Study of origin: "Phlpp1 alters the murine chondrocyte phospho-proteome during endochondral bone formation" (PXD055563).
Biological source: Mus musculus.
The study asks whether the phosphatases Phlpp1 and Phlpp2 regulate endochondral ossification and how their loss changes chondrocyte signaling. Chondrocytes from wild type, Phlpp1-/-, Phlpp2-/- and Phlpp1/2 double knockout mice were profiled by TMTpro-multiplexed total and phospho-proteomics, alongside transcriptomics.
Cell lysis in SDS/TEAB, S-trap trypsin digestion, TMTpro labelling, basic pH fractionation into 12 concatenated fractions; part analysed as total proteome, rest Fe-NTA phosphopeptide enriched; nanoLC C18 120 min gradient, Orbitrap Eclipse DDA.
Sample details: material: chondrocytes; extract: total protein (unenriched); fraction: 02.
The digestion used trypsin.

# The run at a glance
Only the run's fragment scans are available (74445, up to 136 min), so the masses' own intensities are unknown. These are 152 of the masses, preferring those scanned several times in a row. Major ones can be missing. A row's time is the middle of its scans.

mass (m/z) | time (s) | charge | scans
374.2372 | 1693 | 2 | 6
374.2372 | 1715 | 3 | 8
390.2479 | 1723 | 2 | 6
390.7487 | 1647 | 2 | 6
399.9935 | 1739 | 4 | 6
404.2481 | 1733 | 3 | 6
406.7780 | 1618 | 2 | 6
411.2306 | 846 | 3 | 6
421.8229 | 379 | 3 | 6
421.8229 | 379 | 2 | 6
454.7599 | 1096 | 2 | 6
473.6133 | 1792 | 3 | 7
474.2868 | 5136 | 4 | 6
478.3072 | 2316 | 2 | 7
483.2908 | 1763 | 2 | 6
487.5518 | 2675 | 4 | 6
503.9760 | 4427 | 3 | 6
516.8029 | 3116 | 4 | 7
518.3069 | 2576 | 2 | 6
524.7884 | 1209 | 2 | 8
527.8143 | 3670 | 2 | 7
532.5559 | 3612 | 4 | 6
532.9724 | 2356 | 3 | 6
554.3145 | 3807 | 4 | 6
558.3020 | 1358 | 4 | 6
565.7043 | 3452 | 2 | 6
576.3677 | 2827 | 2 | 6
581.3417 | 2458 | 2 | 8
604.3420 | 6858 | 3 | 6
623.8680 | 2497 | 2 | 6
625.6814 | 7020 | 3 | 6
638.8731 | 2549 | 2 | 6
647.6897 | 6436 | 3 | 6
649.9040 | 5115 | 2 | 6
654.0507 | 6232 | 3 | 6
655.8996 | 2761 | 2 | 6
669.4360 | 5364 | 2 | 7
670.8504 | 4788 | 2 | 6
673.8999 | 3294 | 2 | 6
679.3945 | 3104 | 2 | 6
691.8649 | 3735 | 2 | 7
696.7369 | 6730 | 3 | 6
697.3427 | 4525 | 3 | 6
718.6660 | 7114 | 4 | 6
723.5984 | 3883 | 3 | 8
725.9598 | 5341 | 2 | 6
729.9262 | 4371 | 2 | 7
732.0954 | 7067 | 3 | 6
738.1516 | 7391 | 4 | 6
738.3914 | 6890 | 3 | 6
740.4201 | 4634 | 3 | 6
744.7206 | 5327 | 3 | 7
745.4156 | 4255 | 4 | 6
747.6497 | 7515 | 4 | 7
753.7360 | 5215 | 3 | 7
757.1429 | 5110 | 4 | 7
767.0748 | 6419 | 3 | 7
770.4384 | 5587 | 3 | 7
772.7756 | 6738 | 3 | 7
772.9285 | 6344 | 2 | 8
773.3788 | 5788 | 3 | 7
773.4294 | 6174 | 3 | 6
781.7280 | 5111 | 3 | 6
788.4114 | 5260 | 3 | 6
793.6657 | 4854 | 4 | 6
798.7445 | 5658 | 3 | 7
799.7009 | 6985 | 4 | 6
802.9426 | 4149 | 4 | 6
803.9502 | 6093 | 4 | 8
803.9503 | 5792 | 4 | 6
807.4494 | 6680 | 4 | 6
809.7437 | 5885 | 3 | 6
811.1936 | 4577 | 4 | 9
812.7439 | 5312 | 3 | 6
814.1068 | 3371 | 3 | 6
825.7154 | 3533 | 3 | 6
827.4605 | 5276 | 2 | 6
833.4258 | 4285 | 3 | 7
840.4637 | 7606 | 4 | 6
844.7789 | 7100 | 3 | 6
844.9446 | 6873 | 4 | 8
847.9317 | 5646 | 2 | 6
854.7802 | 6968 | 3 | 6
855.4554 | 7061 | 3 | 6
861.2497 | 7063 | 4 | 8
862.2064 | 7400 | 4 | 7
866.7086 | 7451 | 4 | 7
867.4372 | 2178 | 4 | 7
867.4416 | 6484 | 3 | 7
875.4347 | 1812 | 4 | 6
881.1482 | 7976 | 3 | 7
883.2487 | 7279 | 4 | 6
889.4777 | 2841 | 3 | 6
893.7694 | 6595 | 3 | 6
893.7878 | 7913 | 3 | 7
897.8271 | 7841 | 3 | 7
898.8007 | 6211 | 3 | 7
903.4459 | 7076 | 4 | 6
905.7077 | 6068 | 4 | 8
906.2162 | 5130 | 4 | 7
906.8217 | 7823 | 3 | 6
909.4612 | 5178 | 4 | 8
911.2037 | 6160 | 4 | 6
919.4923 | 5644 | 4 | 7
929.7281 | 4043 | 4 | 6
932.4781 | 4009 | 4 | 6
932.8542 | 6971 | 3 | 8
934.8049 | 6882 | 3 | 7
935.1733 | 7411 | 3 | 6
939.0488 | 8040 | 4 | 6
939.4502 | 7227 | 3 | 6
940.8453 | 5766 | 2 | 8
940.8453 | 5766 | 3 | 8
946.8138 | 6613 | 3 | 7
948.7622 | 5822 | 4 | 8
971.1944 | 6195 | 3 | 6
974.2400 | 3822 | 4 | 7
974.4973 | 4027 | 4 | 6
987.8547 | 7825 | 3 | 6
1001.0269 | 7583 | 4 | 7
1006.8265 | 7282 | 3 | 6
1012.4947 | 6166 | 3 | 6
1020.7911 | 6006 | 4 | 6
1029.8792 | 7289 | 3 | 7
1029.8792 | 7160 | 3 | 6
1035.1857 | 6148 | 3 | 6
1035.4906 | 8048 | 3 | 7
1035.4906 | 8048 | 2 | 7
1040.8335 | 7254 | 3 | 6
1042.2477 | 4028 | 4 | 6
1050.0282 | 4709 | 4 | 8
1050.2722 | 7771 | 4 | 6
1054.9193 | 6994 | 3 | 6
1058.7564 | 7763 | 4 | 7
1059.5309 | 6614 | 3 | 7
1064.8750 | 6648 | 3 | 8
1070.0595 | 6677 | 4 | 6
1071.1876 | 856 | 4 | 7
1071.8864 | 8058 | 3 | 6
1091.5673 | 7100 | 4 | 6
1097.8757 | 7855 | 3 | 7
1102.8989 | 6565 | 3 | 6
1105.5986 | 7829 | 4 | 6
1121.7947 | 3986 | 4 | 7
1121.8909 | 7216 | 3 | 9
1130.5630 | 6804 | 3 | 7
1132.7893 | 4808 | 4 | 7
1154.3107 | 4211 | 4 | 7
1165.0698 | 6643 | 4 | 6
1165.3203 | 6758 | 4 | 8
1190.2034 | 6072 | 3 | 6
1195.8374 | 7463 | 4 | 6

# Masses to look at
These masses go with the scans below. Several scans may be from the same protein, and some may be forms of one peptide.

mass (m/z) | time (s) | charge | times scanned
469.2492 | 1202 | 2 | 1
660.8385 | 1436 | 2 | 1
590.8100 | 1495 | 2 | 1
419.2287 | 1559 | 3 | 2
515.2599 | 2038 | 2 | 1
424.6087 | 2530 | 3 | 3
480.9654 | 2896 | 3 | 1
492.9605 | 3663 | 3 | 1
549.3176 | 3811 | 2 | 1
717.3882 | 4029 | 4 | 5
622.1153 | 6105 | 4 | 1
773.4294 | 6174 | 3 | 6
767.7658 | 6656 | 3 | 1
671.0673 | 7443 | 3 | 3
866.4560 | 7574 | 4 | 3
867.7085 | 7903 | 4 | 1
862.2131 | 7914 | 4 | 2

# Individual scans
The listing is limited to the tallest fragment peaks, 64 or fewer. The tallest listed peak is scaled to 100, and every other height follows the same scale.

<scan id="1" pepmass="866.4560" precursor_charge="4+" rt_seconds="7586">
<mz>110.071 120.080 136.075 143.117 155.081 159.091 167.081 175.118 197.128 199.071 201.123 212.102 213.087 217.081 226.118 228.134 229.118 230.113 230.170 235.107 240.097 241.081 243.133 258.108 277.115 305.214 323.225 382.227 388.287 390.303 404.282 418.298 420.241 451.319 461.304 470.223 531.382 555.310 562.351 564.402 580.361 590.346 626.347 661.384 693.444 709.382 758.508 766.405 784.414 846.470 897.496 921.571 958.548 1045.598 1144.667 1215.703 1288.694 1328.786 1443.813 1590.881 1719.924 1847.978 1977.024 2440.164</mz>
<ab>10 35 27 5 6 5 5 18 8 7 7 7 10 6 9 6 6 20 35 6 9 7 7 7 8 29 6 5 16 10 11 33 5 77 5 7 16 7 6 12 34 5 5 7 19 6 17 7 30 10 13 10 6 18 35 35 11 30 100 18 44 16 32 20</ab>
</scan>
Suggested sequence: (tmtpro)-SYATGIQAQGGTN(deam)INDAM(ox)LMAVQLLEK(tmtpro), unlikely, 35% or (tmtpro)-SYATGIQAQGGTNIN(deam)DAM(ox)LMAVQLLEK(tmtpro), unlikely, 30% or (tmtpro)-SYATGIQAQ(deam)GGTNINDAM(ox)LMAVQLLEK(tmtpro), unlikely, 10% or (tmtpro)-SYATGIQAQGGTNINDAM(ox)LMAVQ(deam)LLEK(tmtpro), unlikely, 5%
Fragment annotation, assuming the first:
mz,ion
451.319,y1
580.361,y2
693.444,y3
555.310,b2
626.347,b3
784.414,b5
897.496,b6
562.351,y2-H2O
709.382,b4-H2O
766.405,b5-H2O
212.102,internal ATG-H2O
230.113,internal ATG
136.075,immonium Y
305.214,cleaved tag

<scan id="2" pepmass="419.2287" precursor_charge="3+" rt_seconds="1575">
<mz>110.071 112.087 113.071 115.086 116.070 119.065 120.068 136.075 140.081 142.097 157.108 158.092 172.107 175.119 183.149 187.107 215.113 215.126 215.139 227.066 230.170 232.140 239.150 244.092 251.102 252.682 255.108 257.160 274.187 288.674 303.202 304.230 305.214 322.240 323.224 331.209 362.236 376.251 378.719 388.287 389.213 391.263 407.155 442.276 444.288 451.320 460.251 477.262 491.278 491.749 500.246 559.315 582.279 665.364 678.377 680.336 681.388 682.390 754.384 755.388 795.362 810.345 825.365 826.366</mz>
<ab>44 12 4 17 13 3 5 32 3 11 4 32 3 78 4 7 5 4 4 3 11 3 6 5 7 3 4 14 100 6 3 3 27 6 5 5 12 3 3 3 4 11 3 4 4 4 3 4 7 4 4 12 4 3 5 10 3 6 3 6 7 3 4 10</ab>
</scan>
Suggested sequence: (tmtpro)-RDYQDVR, confident, 99%
Fragment annotation:
mz,ion
175.119,y1
274.187,y2
389.213,y3
680.336,y5
795.362,y6
288.674,b2++
491.749,b5++
157.108,y1-H2O
158.092,y1-NH3
257.160,y2-NH3
500.246,y4-NH3
559.315,b2-NH3
244.092,internal QD
407.155,internal DYQ
112.087,immonium R-NH3
136.075,immonium Y
305.214,cleaved tag

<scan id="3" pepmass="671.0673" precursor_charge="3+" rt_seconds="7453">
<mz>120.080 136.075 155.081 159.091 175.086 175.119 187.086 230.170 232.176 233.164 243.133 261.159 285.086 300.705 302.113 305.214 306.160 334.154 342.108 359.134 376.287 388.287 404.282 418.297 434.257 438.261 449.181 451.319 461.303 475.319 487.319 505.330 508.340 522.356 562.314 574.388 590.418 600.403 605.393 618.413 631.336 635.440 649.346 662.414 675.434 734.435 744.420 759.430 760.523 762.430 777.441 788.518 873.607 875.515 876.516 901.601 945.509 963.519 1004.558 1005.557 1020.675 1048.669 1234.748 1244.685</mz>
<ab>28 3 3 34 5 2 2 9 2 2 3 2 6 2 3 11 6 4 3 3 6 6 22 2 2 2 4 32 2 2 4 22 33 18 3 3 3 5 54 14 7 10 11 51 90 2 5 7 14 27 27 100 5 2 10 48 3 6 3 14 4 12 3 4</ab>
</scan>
Suggested sequence: (tmtpro)-VTIGLLFWDGPGK(tmtpro), confident, 99%
Fragment annotation:
mz,ion
451.319,y1
508.340,y2
605.393,y3
662.414,y4
777.441,y5
963.519,y6
404.282,b1
505.330,b2
618.413,b3
675.434,b4
788.518,b5
901.601,b6
1048.669,b7
1234.748,b8
759.430,y5-H2O
945.509,y6-H2O
487.319,b2-H2O
600.403,b3-H2O
376.287,a1
590.418,a3
760.523,a5
873.607,a6
1020.675,a7
155.081,internal GP
233.164,internal LF-CO
261.159,internal LF
302.113,internal WD
306.160,internal FW-CO
334.154,internal FW
359.134,internal WDG
449.181,internal FWD
120.080,immonium F
159.091,immonium W
305.214,cleaved tag

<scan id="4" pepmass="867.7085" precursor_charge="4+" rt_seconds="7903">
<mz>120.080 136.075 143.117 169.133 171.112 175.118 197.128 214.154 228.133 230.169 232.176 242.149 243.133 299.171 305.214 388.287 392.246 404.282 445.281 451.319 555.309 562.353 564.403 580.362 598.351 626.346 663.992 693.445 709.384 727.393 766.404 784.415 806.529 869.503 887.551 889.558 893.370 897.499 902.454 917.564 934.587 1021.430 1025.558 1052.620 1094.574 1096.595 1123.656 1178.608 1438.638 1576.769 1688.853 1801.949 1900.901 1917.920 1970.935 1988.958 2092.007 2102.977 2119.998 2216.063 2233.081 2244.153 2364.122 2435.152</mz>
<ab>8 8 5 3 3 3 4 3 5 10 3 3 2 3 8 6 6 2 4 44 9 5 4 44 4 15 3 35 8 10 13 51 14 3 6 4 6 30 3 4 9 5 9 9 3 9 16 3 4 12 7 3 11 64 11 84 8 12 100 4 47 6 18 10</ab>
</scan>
Suggested sequence: (tmtpro)-SYATGIQAQGGTNINDAMLMAVQLLEK(tmtpro) plus a sodium ion in place of a proton (+21.982 Da), site not determined, probable, 90%
Fragment annotation:
mz,ion
451.319,y1
580.362,y2
693.445,y3
806.529,y4
934.587,y5
1801.949,y13
2244.153,y18
392.246,b1
555.309,b2
626.346,b3
727.393,b4
784.415,b5
897.499,b6
1025.558,b7
1096.595,b8
1917.920,b16
1988.958,b17
2119.998,b18
2233.081,b19
2364.122,b20
2435.152,b21
562.353,y2-H2O
917.564,y5-NH3
709.384,b4-H2O
766.404,b5-H2O
1900.901,b16-NH3
1970.935,b17-H2O
2102.977,b18-NH3
2216.063,b19-NH3
598.351,a3
869.503,a6
2092.007,a18
143.117,internal GI-CO
171.112,internal GI
214.154,internal IQ-CO
228.133,internal NI
242.149,internal IQ
243.133,internal LE
299.171,internal GIQ
136.075,immonium Y
305.214,cleaved tag

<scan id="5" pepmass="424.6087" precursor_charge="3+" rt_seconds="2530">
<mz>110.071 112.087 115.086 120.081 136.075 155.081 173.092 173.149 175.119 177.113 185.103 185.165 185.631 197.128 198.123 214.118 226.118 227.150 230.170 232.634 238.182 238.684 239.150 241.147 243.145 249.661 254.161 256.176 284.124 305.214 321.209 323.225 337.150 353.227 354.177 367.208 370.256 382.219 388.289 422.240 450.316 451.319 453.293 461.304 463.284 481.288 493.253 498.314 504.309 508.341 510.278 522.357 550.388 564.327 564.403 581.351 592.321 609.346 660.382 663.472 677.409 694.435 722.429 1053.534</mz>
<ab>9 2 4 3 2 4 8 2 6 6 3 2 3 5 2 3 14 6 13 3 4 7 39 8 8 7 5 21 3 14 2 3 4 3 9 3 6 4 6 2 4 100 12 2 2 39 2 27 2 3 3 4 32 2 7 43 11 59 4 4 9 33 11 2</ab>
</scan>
Suggested sequence: VRPQQLVK(tmtpro), confident, 99%
Fragment annotation:
mz,ion
451.319,y1
550.388,y2
663.472,y3
256.176,b2
353.227,b3
481.288,b4
241.147,b4++
609.346,b5
722.429,b6
239.150,b2-NH3
120.081,b2-NH3++
232.634,b4-NH3++
592.321,b5-NH3
453.293,a4
581.351,a5
694.435,a6
198.123,internal PQ-CO
226.118,internal PQ
254.161,internal RP
354.177,internal PQQ
382.219,internal RPQ
510.278,internal RPQQ
112.087,immonium R-NH3
305.214,cleaved tag

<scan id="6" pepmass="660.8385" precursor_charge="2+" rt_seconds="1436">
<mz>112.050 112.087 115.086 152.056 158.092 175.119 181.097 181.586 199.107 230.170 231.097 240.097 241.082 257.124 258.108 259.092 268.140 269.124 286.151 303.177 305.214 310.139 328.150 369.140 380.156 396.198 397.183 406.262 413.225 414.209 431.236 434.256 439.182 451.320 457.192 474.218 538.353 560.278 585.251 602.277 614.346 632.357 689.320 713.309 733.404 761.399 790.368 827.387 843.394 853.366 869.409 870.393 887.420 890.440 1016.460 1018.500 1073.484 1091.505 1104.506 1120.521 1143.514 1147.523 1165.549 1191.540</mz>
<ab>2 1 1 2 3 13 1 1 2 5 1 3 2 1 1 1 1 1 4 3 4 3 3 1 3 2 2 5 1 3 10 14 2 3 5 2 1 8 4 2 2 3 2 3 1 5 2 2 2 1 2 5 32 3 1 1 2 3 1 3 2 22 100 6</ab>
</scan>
Suggested sequence: (tmtpro)-EPTEEQQR, confident, 99%
Fragment annotation:
mz,ion
175.119,y1
303.177,y2
431.236,y3
560.278,y4
689.320,y5
790.368,y6
887.420,y7
434.256,b1
632.357,b3
761.399,b4
890.440,b5
1018.500,b6
158.092,y1-NH3
286.151,y2-NH3
413.225,y3-H2O
414.209,y3-NH3
869.409,y7-H2O
870.393,y7-NH3
614.346,b3-H2O
406.262,a1
733.404,a4
310.139,internal PTE-H2O
328.150,internal PTE
457.192,internal PTEE
585.251,internal PTEEQ
713.309,internal PTEEQQ
112.087,immonium R-NH3
305.214,cleaved tag

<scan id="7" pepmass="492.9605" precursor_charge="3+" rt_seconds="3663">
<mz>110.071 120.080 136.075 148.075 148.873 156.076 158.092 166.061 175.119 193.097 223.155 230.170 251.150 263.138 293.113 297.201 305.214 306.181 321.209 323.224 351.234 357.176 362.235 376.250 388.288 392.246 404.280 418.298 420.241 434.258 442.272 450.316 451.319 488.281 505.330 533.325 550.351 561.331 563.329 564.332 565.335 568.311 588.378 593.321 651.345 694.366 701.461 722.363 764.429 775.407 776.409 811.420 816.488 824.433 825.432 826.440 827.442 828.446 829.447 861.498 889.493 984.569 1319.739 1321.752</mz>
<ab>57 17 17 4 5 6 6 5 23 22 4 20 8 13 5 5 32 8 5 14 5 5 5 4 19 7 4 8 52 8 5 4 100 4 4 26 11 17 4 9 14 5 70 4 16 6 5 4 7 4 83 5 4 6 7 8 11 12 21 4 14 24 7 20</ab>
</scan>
Suggested sequence: (tmtpro)-DLQDLHK(tmtpro), confident, 99%
Fragment annotation:
mz,ion
451.319,y1
588.378,y2
701.461,y3
351.234,y3++
816.488,y4
420.241,b1
533.325,b2
776.409,b4
889.493,b5
392.246,a1
505.330,a2
861.498,a5
223.155,internal LH-CO
251.150,internal LH
357.176,internal LQD
110.071,immonium H
305.214,cleaved tag

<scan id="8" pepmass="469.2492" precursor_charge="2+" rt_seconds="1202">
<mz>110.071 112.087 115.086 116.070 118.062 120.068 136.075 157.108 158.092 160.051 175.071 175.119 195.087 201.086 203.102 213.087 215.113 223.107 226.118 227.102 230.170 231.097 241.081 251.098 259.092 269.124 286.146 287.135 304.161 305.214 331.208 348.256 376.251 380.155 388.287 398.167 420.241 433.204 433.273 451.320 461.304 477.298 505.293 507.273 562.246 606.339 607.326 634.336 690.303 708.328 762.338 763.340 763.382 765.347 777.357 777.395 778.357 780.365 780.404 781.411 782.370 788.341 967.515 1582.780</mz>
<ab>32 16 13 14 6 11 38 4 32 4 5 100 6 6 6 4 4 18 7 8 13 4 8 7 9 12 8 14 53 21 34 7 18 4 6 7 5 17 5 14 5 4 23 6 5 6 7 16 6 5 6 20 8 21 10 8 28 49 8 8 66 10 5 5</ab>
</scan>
Suggested sequence: not identified

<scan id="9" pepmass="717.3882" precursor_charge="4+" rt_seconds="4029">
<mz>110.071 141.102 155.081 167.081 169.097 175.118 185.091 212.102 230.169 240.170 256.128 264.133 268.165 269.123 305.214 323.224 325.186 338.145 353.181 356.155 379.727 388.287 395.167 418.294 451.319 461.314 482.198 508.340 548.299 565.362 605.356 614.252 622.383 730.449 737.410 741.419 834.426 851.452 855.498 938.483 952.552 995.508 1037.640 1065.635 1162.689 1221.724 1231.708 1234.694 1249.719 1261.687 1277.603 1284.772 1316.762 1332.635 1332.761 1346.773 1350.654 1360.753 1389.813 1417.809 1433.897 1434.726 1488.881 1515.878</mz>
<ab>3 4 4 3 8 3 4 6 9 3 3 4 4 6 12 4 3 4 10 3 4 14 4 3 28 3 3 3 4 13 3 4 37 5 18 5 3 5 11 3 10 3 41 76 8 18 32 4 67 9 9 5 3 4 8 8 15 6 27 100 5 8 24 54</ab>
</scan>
Suggested sequence: (tmtpro)-RPAEPPLPSPAVPGGGSGSNN(deam)GNK(tmtpro), confident, 99%
Fragment annotation:
mz,ion
451.319,y1
565.362,y2
622.383,y3
737.410,y4
851.452,y5
938.483,y6
995.508,y7
1350.654,y12
461.314,b1
379.727,b4++
855.498,b5
952.552,b6
1065.635,b7
1162.689,b8
1249.719,b9
1346.773,b10
1417.809,b11
605.356,y3-NH3
834.426,y5-NH3
1332.635,y12-H2O
741.419,b4-NH3
1231.708,b9-H2O
1037.640,a7
1221.724,a9
1389.813,a11
141.102,internal PA-CO
155.081,internal PG
167.081,internal PS-H2O
169.097,internal PA
185.091,internal PS
212.102,internal PGG
256.128,internal SPA
268.165,internal PAV
269.123,internal PGGG
325.186,internal AVPG
353.181,internal PSPA
356.155,internal PGGGS
305.214,cleaved tag

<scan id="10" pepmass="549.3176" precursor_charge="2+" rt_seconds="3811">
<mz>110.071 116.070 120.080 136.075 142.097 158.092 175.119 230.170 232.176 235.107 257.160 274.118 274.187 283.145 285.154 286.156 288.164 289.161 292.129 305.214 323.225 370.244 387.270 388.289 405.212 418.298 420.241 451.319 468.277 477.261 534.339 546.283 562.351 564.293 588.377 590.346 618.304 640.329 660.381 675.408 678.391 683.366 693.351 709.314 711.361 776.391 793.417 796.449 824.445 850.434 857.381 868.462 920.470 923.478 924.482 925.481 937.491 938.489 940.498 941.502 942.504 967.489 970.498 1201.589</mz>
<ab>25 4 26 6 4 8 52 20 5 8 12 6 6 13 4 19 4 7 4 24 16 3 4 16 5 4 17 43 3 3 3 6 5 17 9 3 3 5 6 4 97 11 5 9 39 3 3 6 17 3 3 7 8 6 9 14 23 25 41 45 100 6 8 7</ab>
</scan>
Suggested sequence: (tmtpro)-DGSFIVR, possible, 60% or (tmtpro)-DGSFLVR, possible, 40%
The sequence fits with Ile and with Leu.
Fragment annotation, assuming the first:
mz,ion
175.119,y1
274.187,y2
387.270,y3
534.339,y4
678.391,y6
420.241,b1
477.261,b2
564.293,b3
711.361,b4
824.445,b5
158.092,y1-NH3
257.160,y2-NH3
370.244,y3-NH3
660.381,y6-H2O
546.283,b3-H2O
693.351,b4-H2O
683.366,a4
796.449,a5
274.118,internal GSF-H2O
292.129,internal GSF
405.212,internal GSFI
120.080,immonium F
305.214,cleaved tag

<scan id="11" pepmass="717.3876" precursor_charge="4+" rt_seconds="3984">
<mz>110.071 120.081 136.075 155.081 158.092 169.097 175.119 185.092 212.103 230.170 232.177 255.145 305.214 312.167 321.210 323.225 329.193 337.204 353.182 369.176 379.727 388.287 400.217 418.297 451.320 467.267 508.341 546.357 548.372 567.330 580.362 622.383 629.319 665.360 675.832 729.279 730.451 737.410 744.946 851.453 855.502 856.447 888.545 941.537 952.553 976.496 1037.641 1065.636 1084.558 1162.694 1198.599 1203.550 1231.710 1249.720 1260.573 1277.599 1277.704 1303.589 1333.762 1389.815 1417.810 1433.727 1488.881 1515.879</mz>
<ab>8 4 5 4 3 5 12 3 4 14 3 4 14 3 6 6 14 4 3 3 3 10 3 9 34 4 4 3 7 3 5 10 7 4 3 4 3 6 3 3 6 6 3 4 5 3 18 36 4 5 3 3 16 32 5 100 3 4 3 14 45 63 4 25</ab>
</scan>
Same precursor as scan 9. The peaks in common include that scan's b7, b8, b9, b11, y1, y3, y4 and y5.
Suggested sequence: (tmtpro)-RPAEPPLPSPAVPGGGSGSNN(deam)GNK(tmtpro), confident, 98%
Fragment annotation:
mz,ion
451.320,y1
622.383,y3
737.410,y4
851.453,y5
675.832,y12++
379.727,b4++
855.502,b5
952.553,b6
1065.636,b7
1162.694,b8
1249.720,b9
1417.810,b11
1231.710,b9-H2O
1037.641,a7
1389.815,a11
212.103,internal PGG
353.182,internal PSPA
305.214,cleaved tag

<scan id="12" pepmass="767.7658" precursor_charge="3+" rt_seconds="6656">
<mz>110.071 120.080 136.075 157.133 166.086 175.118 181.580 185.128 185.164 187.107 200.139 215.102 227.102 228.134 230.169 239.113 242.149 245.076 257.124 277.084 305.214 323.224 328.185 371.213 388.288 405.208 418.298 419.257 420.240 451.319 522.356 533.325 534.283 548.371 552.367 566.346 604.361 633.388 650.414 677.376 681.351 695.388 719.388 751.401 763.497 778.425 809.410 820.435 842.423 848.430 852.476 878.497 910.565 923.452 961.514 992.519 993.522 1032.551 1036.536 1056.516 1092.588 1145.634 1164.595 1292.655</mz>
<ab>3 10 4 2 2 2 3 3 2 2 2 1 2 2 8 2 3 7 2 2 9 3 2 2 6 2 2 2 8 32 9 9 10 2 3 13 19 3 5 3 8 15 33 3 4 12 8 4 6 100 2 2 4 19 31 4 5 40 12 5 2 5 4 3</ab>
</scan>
Suggested sequence: (tmtpro)-NDFQNLQQVFLQAK(tmtpro), confident, 99%
Fragment annotation:
mz,ion
451.319,y1
522.356,y2
650.414,y3
763.497,y4
910.565,y5
419.257,b1
534.283,b2
681.351,b3
809.410,b4
923.452,b5
1036.536,b6
1164.595,b7
1292.655,b8
120.080,immonium F
305.214,cleaved tag
Looks chimeric with: (tmtpro)-DLADELALVDVM(ox)EDK(tmtpro), charge 3, m/z 767.41; its peaks: b2 533.325, y2 566.346, b3 604.361, y3 695.388, b4 719.388, y4 842.423, b5 848.430, b6 961.514, b7 1032.551, y6 1056.516, b8 1145.634

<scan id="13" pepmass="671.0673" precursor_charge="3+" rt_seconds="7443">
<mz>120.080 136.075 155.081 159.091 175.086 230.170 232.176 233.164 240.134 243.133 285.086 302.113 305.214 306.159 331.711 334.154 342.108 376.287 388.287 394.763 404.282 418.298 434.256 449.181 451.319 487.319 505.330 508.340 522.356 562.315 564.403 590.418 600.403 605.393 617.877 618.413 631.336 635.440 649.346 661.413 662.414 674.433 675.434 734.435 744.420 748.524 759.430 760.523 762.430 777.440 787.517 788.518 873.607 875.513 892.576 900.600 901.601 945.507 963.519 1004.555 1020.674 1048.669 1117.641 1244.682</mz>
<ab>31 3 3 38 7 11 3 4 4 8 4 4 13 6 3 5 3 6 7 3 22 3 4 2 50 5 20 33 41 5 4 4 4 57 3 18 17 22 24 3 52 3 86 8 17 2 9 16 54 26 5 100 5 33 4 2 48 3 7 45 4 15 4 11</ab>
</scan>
Same precursor as scan 3 and at about the same time. Shared peaks include that scan's b6, b7, y1, y2, y3, y4, y5 and y6.
Suggested sequence: (tmtpro)-VTIGLLFWDGPGK(tmtpro), confident, 99%
Fragment annotation:
mz,ion
451.319,y1
508.340,y2
605.393,y3
662.414,y4
331.711,y4++
777.440,y5
963.519,y6
404.282,b1
505.330,b2
618.413,b3
675.434,b4
788.518,b5
901.601,b6
1048.669,b7
759.430,y5-H2O
945.507,y6-H2O
487.319,b2-H2O
600.403,b3-H2O
376.287,a1
590.418,a3
760.523,a5
873.607,a6
1020.674,a7
155.081,internal GP
302.113,internal WD
306.159,internal FW-CO
334.154,internal FW
449.181,internal FWD
120.080,immonium F
159.091,immonium W
305.214,cleaved tag

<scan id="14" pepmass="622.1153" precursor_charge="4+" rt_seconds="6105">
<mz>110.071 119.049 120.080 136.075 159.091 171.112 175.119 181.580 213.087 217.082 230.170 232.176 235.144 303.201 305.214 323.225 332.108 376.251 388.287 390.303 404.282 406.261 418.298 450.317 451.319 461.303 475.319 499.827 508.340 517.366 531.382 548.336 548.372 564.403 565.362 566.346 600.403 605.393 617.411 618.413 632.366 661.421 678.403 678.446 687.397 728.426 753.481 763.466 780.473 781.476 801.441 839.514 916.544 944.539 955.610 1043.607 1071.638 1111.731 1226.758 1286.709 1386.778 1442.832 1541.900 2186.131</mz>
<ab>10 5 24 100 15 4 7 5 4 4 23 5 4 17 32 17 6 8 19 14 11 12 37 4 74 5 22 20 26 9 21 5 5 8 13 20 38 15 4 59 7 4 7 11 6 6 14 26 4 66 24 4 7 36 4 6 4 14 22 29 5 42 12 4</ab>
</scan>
Suggested sequence: (tmtpro)-IISYYVSEDLK(tmtpro)DK(tmtpro), confident, 99%
Fragment annotation:
mz,ion
451.319,y1
566.346,y2
499.827,y3++
1111.731,y4
1226.758,y5
678.403,y6++
1442.832,y7
1541.900,y8
418.298,b1
531.382,b2
618.413,b3
781.476,b4
944.539,b5
1043.607,b6
548.336,y2-H2O
600.403,b3-H2O
763.466,b4-H2O
390.303,a1
753.481,a4
916.544,a5
217.082,internal SE
332.108,internal SED
661.421,internal DLK(tmtpro)
136.075,immonium Y
305.214,cleaved tag

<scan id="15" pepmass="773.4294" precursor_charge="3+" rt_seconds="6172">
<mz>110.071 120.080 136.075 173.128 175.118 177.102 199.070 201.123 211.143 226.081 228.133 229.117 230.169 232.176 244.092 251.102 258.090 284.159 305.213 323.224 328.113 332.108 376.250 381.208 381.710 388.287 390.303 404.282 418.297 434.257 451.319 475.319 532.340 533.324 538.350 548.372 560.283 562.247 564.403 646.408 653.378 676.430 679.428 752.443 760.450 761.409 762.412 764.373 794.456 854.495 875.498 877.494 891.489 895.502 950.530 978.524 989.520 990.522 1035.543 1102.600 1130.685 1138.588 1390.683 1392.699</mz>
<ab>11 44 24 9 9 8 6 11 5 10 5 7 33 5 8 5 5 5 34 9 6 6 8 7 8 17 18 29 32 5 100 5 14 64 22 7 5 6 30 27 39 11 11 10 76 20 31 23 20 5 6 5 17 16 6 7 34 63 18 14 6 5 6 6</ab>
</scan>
Suggested sequence: (tmtpro)-VQNDIDIYSLTVDSK(tmtpro), confident, 99%
Fragment annotation:
mz,ion
451.319,y1
538.350,y2
653.378,y3
752.443,y4
404.282,b1
532.340,b2
761.409,b4
989.520,b6
1102.600,b7
136.075,immonium Y
305.213,cleaved tag

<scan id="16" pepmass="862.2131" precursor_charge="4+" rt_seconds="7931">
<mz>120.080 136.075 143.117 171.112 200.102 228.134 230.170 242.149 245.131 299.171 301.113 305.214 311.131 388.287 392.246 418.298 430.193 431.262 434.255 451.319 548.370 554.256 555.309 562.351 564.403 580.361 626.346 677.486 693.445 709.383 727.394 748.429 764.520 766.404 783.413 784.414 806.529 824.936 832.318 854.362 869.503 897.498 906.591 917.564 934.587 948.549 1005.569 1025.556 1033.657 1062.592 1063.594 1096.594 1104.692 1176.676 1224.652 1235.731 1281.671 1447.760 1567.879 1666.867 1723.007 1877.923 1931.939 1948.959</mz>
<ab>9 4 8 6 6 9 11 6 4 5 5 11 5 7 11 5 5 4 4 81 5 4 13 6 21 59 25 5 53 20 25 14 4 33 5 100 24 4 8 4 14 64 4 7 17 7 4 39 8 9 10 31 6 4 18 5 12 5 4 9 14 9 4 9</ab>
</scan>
Relative to scan 4, the neutral mass is about 21.98 Da lighter. The peaks in common include scan 4's b6, b7, b8, y1, y2, y3, y4 and y5.
Suggested sequence: (tmtpro)-SYATGIQAQGGTNINDAMLMAVQLLEK(tmtpro), confident, 99%
Fragment annotation:
mz,ion
451.319,y1
580.361,y2
693.445,y3
806.529,y4
934.587,y5
1033.657,y6
1104.692,y7
1235.731,y8
392.246,b1
555.309,b2
626.346,b3
727.394,b4
784.414,b5
897.498,b6
1025.556,b7
1096.594,b8
1224.652,b9
1281.671,b10
1666.867,b14
562.351,y2-H2O
917.564,y5-NH3
709.383,b4-H2O
766.404,b5-H2O
1877.923,b16-H2O
1948.959,b17-H2O
869.503,a6
143.117,internal GI-CO
171.112,internal GI
200.102,internal QA
228.134,internal NI
242.149,internal IQ
245.131,internal ML
299.171,internal GIQ
301.113,internal NDA
136.075,immonium Y
305.214,cleaved tag

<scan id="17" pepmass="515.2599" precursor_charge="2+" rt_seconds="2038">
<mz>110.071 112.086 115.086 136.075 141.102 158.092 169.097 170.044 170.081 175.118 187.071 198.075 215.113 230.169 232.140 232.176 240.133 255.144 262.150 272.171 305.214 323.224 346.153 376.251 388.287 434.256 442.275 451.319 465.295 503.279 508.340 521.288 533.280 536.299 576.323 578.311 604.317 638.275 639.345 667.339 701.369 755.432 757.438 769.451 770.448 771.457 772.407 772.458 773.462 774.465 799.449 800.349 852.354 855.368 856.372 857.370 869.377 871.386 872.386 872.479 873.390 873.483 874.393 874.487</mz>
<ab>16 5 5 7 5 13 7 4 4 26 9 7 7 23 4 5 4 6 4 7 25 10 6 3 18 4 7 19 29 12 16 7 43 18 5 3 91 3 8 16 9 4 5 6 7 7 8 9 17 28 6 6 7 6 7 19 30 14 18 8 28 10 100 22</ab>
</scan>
Suggested sequence: (tmtpro)-SGSMMGR, probable, 90%
Fragment annotation:
mz,ion
175.118,y1
232.140,y2
638.275,y6
536.299,b3
667.339,b4
158.092,y1-NH3
215.113,y2-NH3
346.153,y3-NH3
639.345,a4
112.086,immonium R-NH3
305.214,cleaved tag

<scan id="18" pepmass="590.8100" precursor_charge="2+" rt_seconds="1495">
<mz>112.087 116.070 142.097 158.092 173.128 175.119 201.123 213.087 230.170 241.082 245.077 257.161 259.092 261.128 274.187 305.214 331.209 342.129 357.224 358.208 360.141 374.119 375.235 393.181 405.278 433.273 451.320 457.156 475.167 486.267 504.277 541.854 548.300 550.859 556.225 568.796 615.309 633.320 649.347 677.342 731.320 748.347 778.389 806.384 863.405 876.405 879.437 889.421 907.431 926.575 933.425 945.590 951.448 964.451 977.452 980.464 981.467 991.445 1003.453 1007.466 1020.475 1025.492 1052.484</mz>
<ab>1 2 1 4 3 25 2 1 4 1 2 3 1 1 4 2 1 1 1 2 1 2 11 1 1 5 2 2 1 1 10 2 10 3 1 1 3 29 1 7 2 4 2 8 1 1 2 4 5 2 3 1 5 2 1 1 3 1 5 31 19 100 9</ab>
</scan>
Suggested sequence: (tmtpro)-QDEETVR, confident, 99%
Fragment annotation:
mz,ion
175.119,y1
274.187,y2
375.235,y3
504.277,y4
633.320,y5
748.347,y6
433.273,b1
548.300,b2
677.342,b3
806.384,b4
907.431,b5
158.092,y1-NH3
257.161,y2-NH3
357.224,y3-H2O
358.208,y3-NH3
486.267,y4-H2O
615.309,y5-H2O
731.320,y6-NH3
889.421,b5-H2O
405.278,a1
649.347,a3
778.389,a4
879.437,a5
342.129,internal EET-H2O
360.141,internal EET
374.119,internal DEE
475.167,internal DEET
112.087,immonium R-NH3
305.214,cleaved tag

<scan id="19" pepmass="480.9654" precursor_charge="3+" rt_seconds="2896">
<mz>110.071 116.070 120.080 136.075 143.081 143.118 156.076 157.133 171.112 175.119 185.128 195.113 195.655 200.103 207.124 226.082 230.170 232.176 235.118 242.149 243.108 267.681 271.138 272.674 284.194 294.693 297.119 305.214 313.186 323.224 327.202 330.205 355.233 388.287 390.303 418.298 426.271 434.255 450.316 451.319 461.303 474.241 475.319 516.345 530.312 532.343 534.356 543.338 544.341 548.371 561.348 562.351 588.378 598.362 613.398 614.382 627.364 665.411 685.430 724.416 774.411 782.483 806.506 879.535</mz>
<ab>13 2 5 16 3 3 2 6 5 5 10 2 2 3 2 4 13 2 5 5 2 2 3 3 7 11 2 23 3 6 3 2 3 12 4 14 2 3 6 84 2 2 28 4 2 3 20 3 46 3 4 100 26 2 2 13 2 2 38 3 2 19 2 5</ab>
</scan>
Suggested sequence: (tmtpro)-LGSPPPHK(tmtpro), confident, 99%
Fragment annotation:
mz,ion
451.319,y1
588.378,y2
294.693,y2++
685.430,y3
782.483,y4
879.535,y5
418.298,b1
475.319,b2
562.351,b3
544.341,b3-H2O
390.303,a1
534.356,a3
195.113,internal PP
207.124,internal PH-CO
235.118,internal PH
110.071,immonium H
305.214,cleaved tag

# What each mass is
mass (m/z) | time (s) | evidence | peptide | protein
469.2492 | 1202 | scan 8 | unlabelled | -
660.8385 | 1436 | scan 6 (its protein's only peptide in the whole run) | (tmtpro)-EPTEEQQR | Adgra3 (rests on one peptide)
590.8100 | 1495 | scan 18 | (tmtpro)-QDEETVR | Swap70
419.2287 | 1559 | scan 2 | (tmtpro)-RDYQDVR | Atp2b1
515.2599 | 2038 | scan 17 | (tmtpro)-SGSMMGR | ITIH4 of Bos taurus, a contaminant
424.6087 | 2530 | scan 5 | VRPQQLVK(tmtpro) | ITIH4 of Bos taurus, a contaminant
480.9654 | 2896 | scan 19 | (tmtpro)-LGSPPPHK(tmtpro) | Swap70
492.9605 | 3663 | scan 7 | (tmtpro)-DLQDLHK(tmtpro) | Colec12
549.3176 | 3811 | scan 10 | (tmtpro)-DGSFIVR (I or L uncertain) | ITIH4 of Bos taurus (or a close relative), a contaminant
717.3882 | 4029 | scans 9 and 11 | (tmtpro)-RPAEPPLPSPAVPGGGSGSNN(deam)GNK(tmtpro) | Raver1
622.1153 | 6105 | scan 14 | (tmtpro)-IISYYVSEDLK(tmtpro)DK(tmtpro) | Swap70
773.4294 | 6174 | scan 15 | (tmtpro)-VQNDIDIYSLTVDSK(tmtpro) | ITIH4 of Bos taurus, a contaminant
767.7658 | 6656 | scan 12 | (tmtpro)-NDFQNLQQVFLQAK(tmtpro) | Colec12
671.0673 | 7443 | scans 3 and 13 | (tmtpro)-VTIGLLFWDGPGK(tmtpro) | ITIH4 of Bos taurus, a contaminant
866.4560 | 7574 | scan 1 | (tmtpro)-SYATGIQAQGGTN(deam)INDAM(ox)LMAVQLLEK(tmtpro) (only a guess) | ITIH4 of Bos taurus, a contaminant, if the peptide is right
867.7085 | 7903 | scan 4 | (tmtpro)-SYATGIQAQGGTNINDAMLMAVQLLEK(tmtpro) with a sodium ion in place of a proton (+21.982 Da); the site is not settled | ITIH4 of Bos taurus, a contaminant
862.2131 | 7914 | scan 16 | (tmtpro)-SYATGIQAQGGTNINDAMLMAVQLLEK(tmtpro) | ITIH4 of Bos taurus, a contaminant

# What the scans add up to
- Scans 3, 4, 5, 10, 13, 15, 16 and 17: 6 peptides of Inter-alpha-trypsin inhibitor heavy chain H4 (ITIH4, Q3T052, Bos taurus), a common contaminant. These scans cover residues 30-44, 164-171, 235-241, 283-289, 340-366 and 829-841 of its 916 residues. 1 of the peptides could also come from a close relative. Scan 1 may belong here too.
- Scans 7 and 12: 2 peptides of Collectin-12 (Colec12, Q8K4Q8). These scans cover residues 239-252 and 313-319 of its 742 residues.
- Scans 14, 18 and 19: 3 peptides of Switch-associated protein 70 (Swap70, Q6A028). These scans cover residues 238-250, 310-317 and 441-447 of its 585 residues.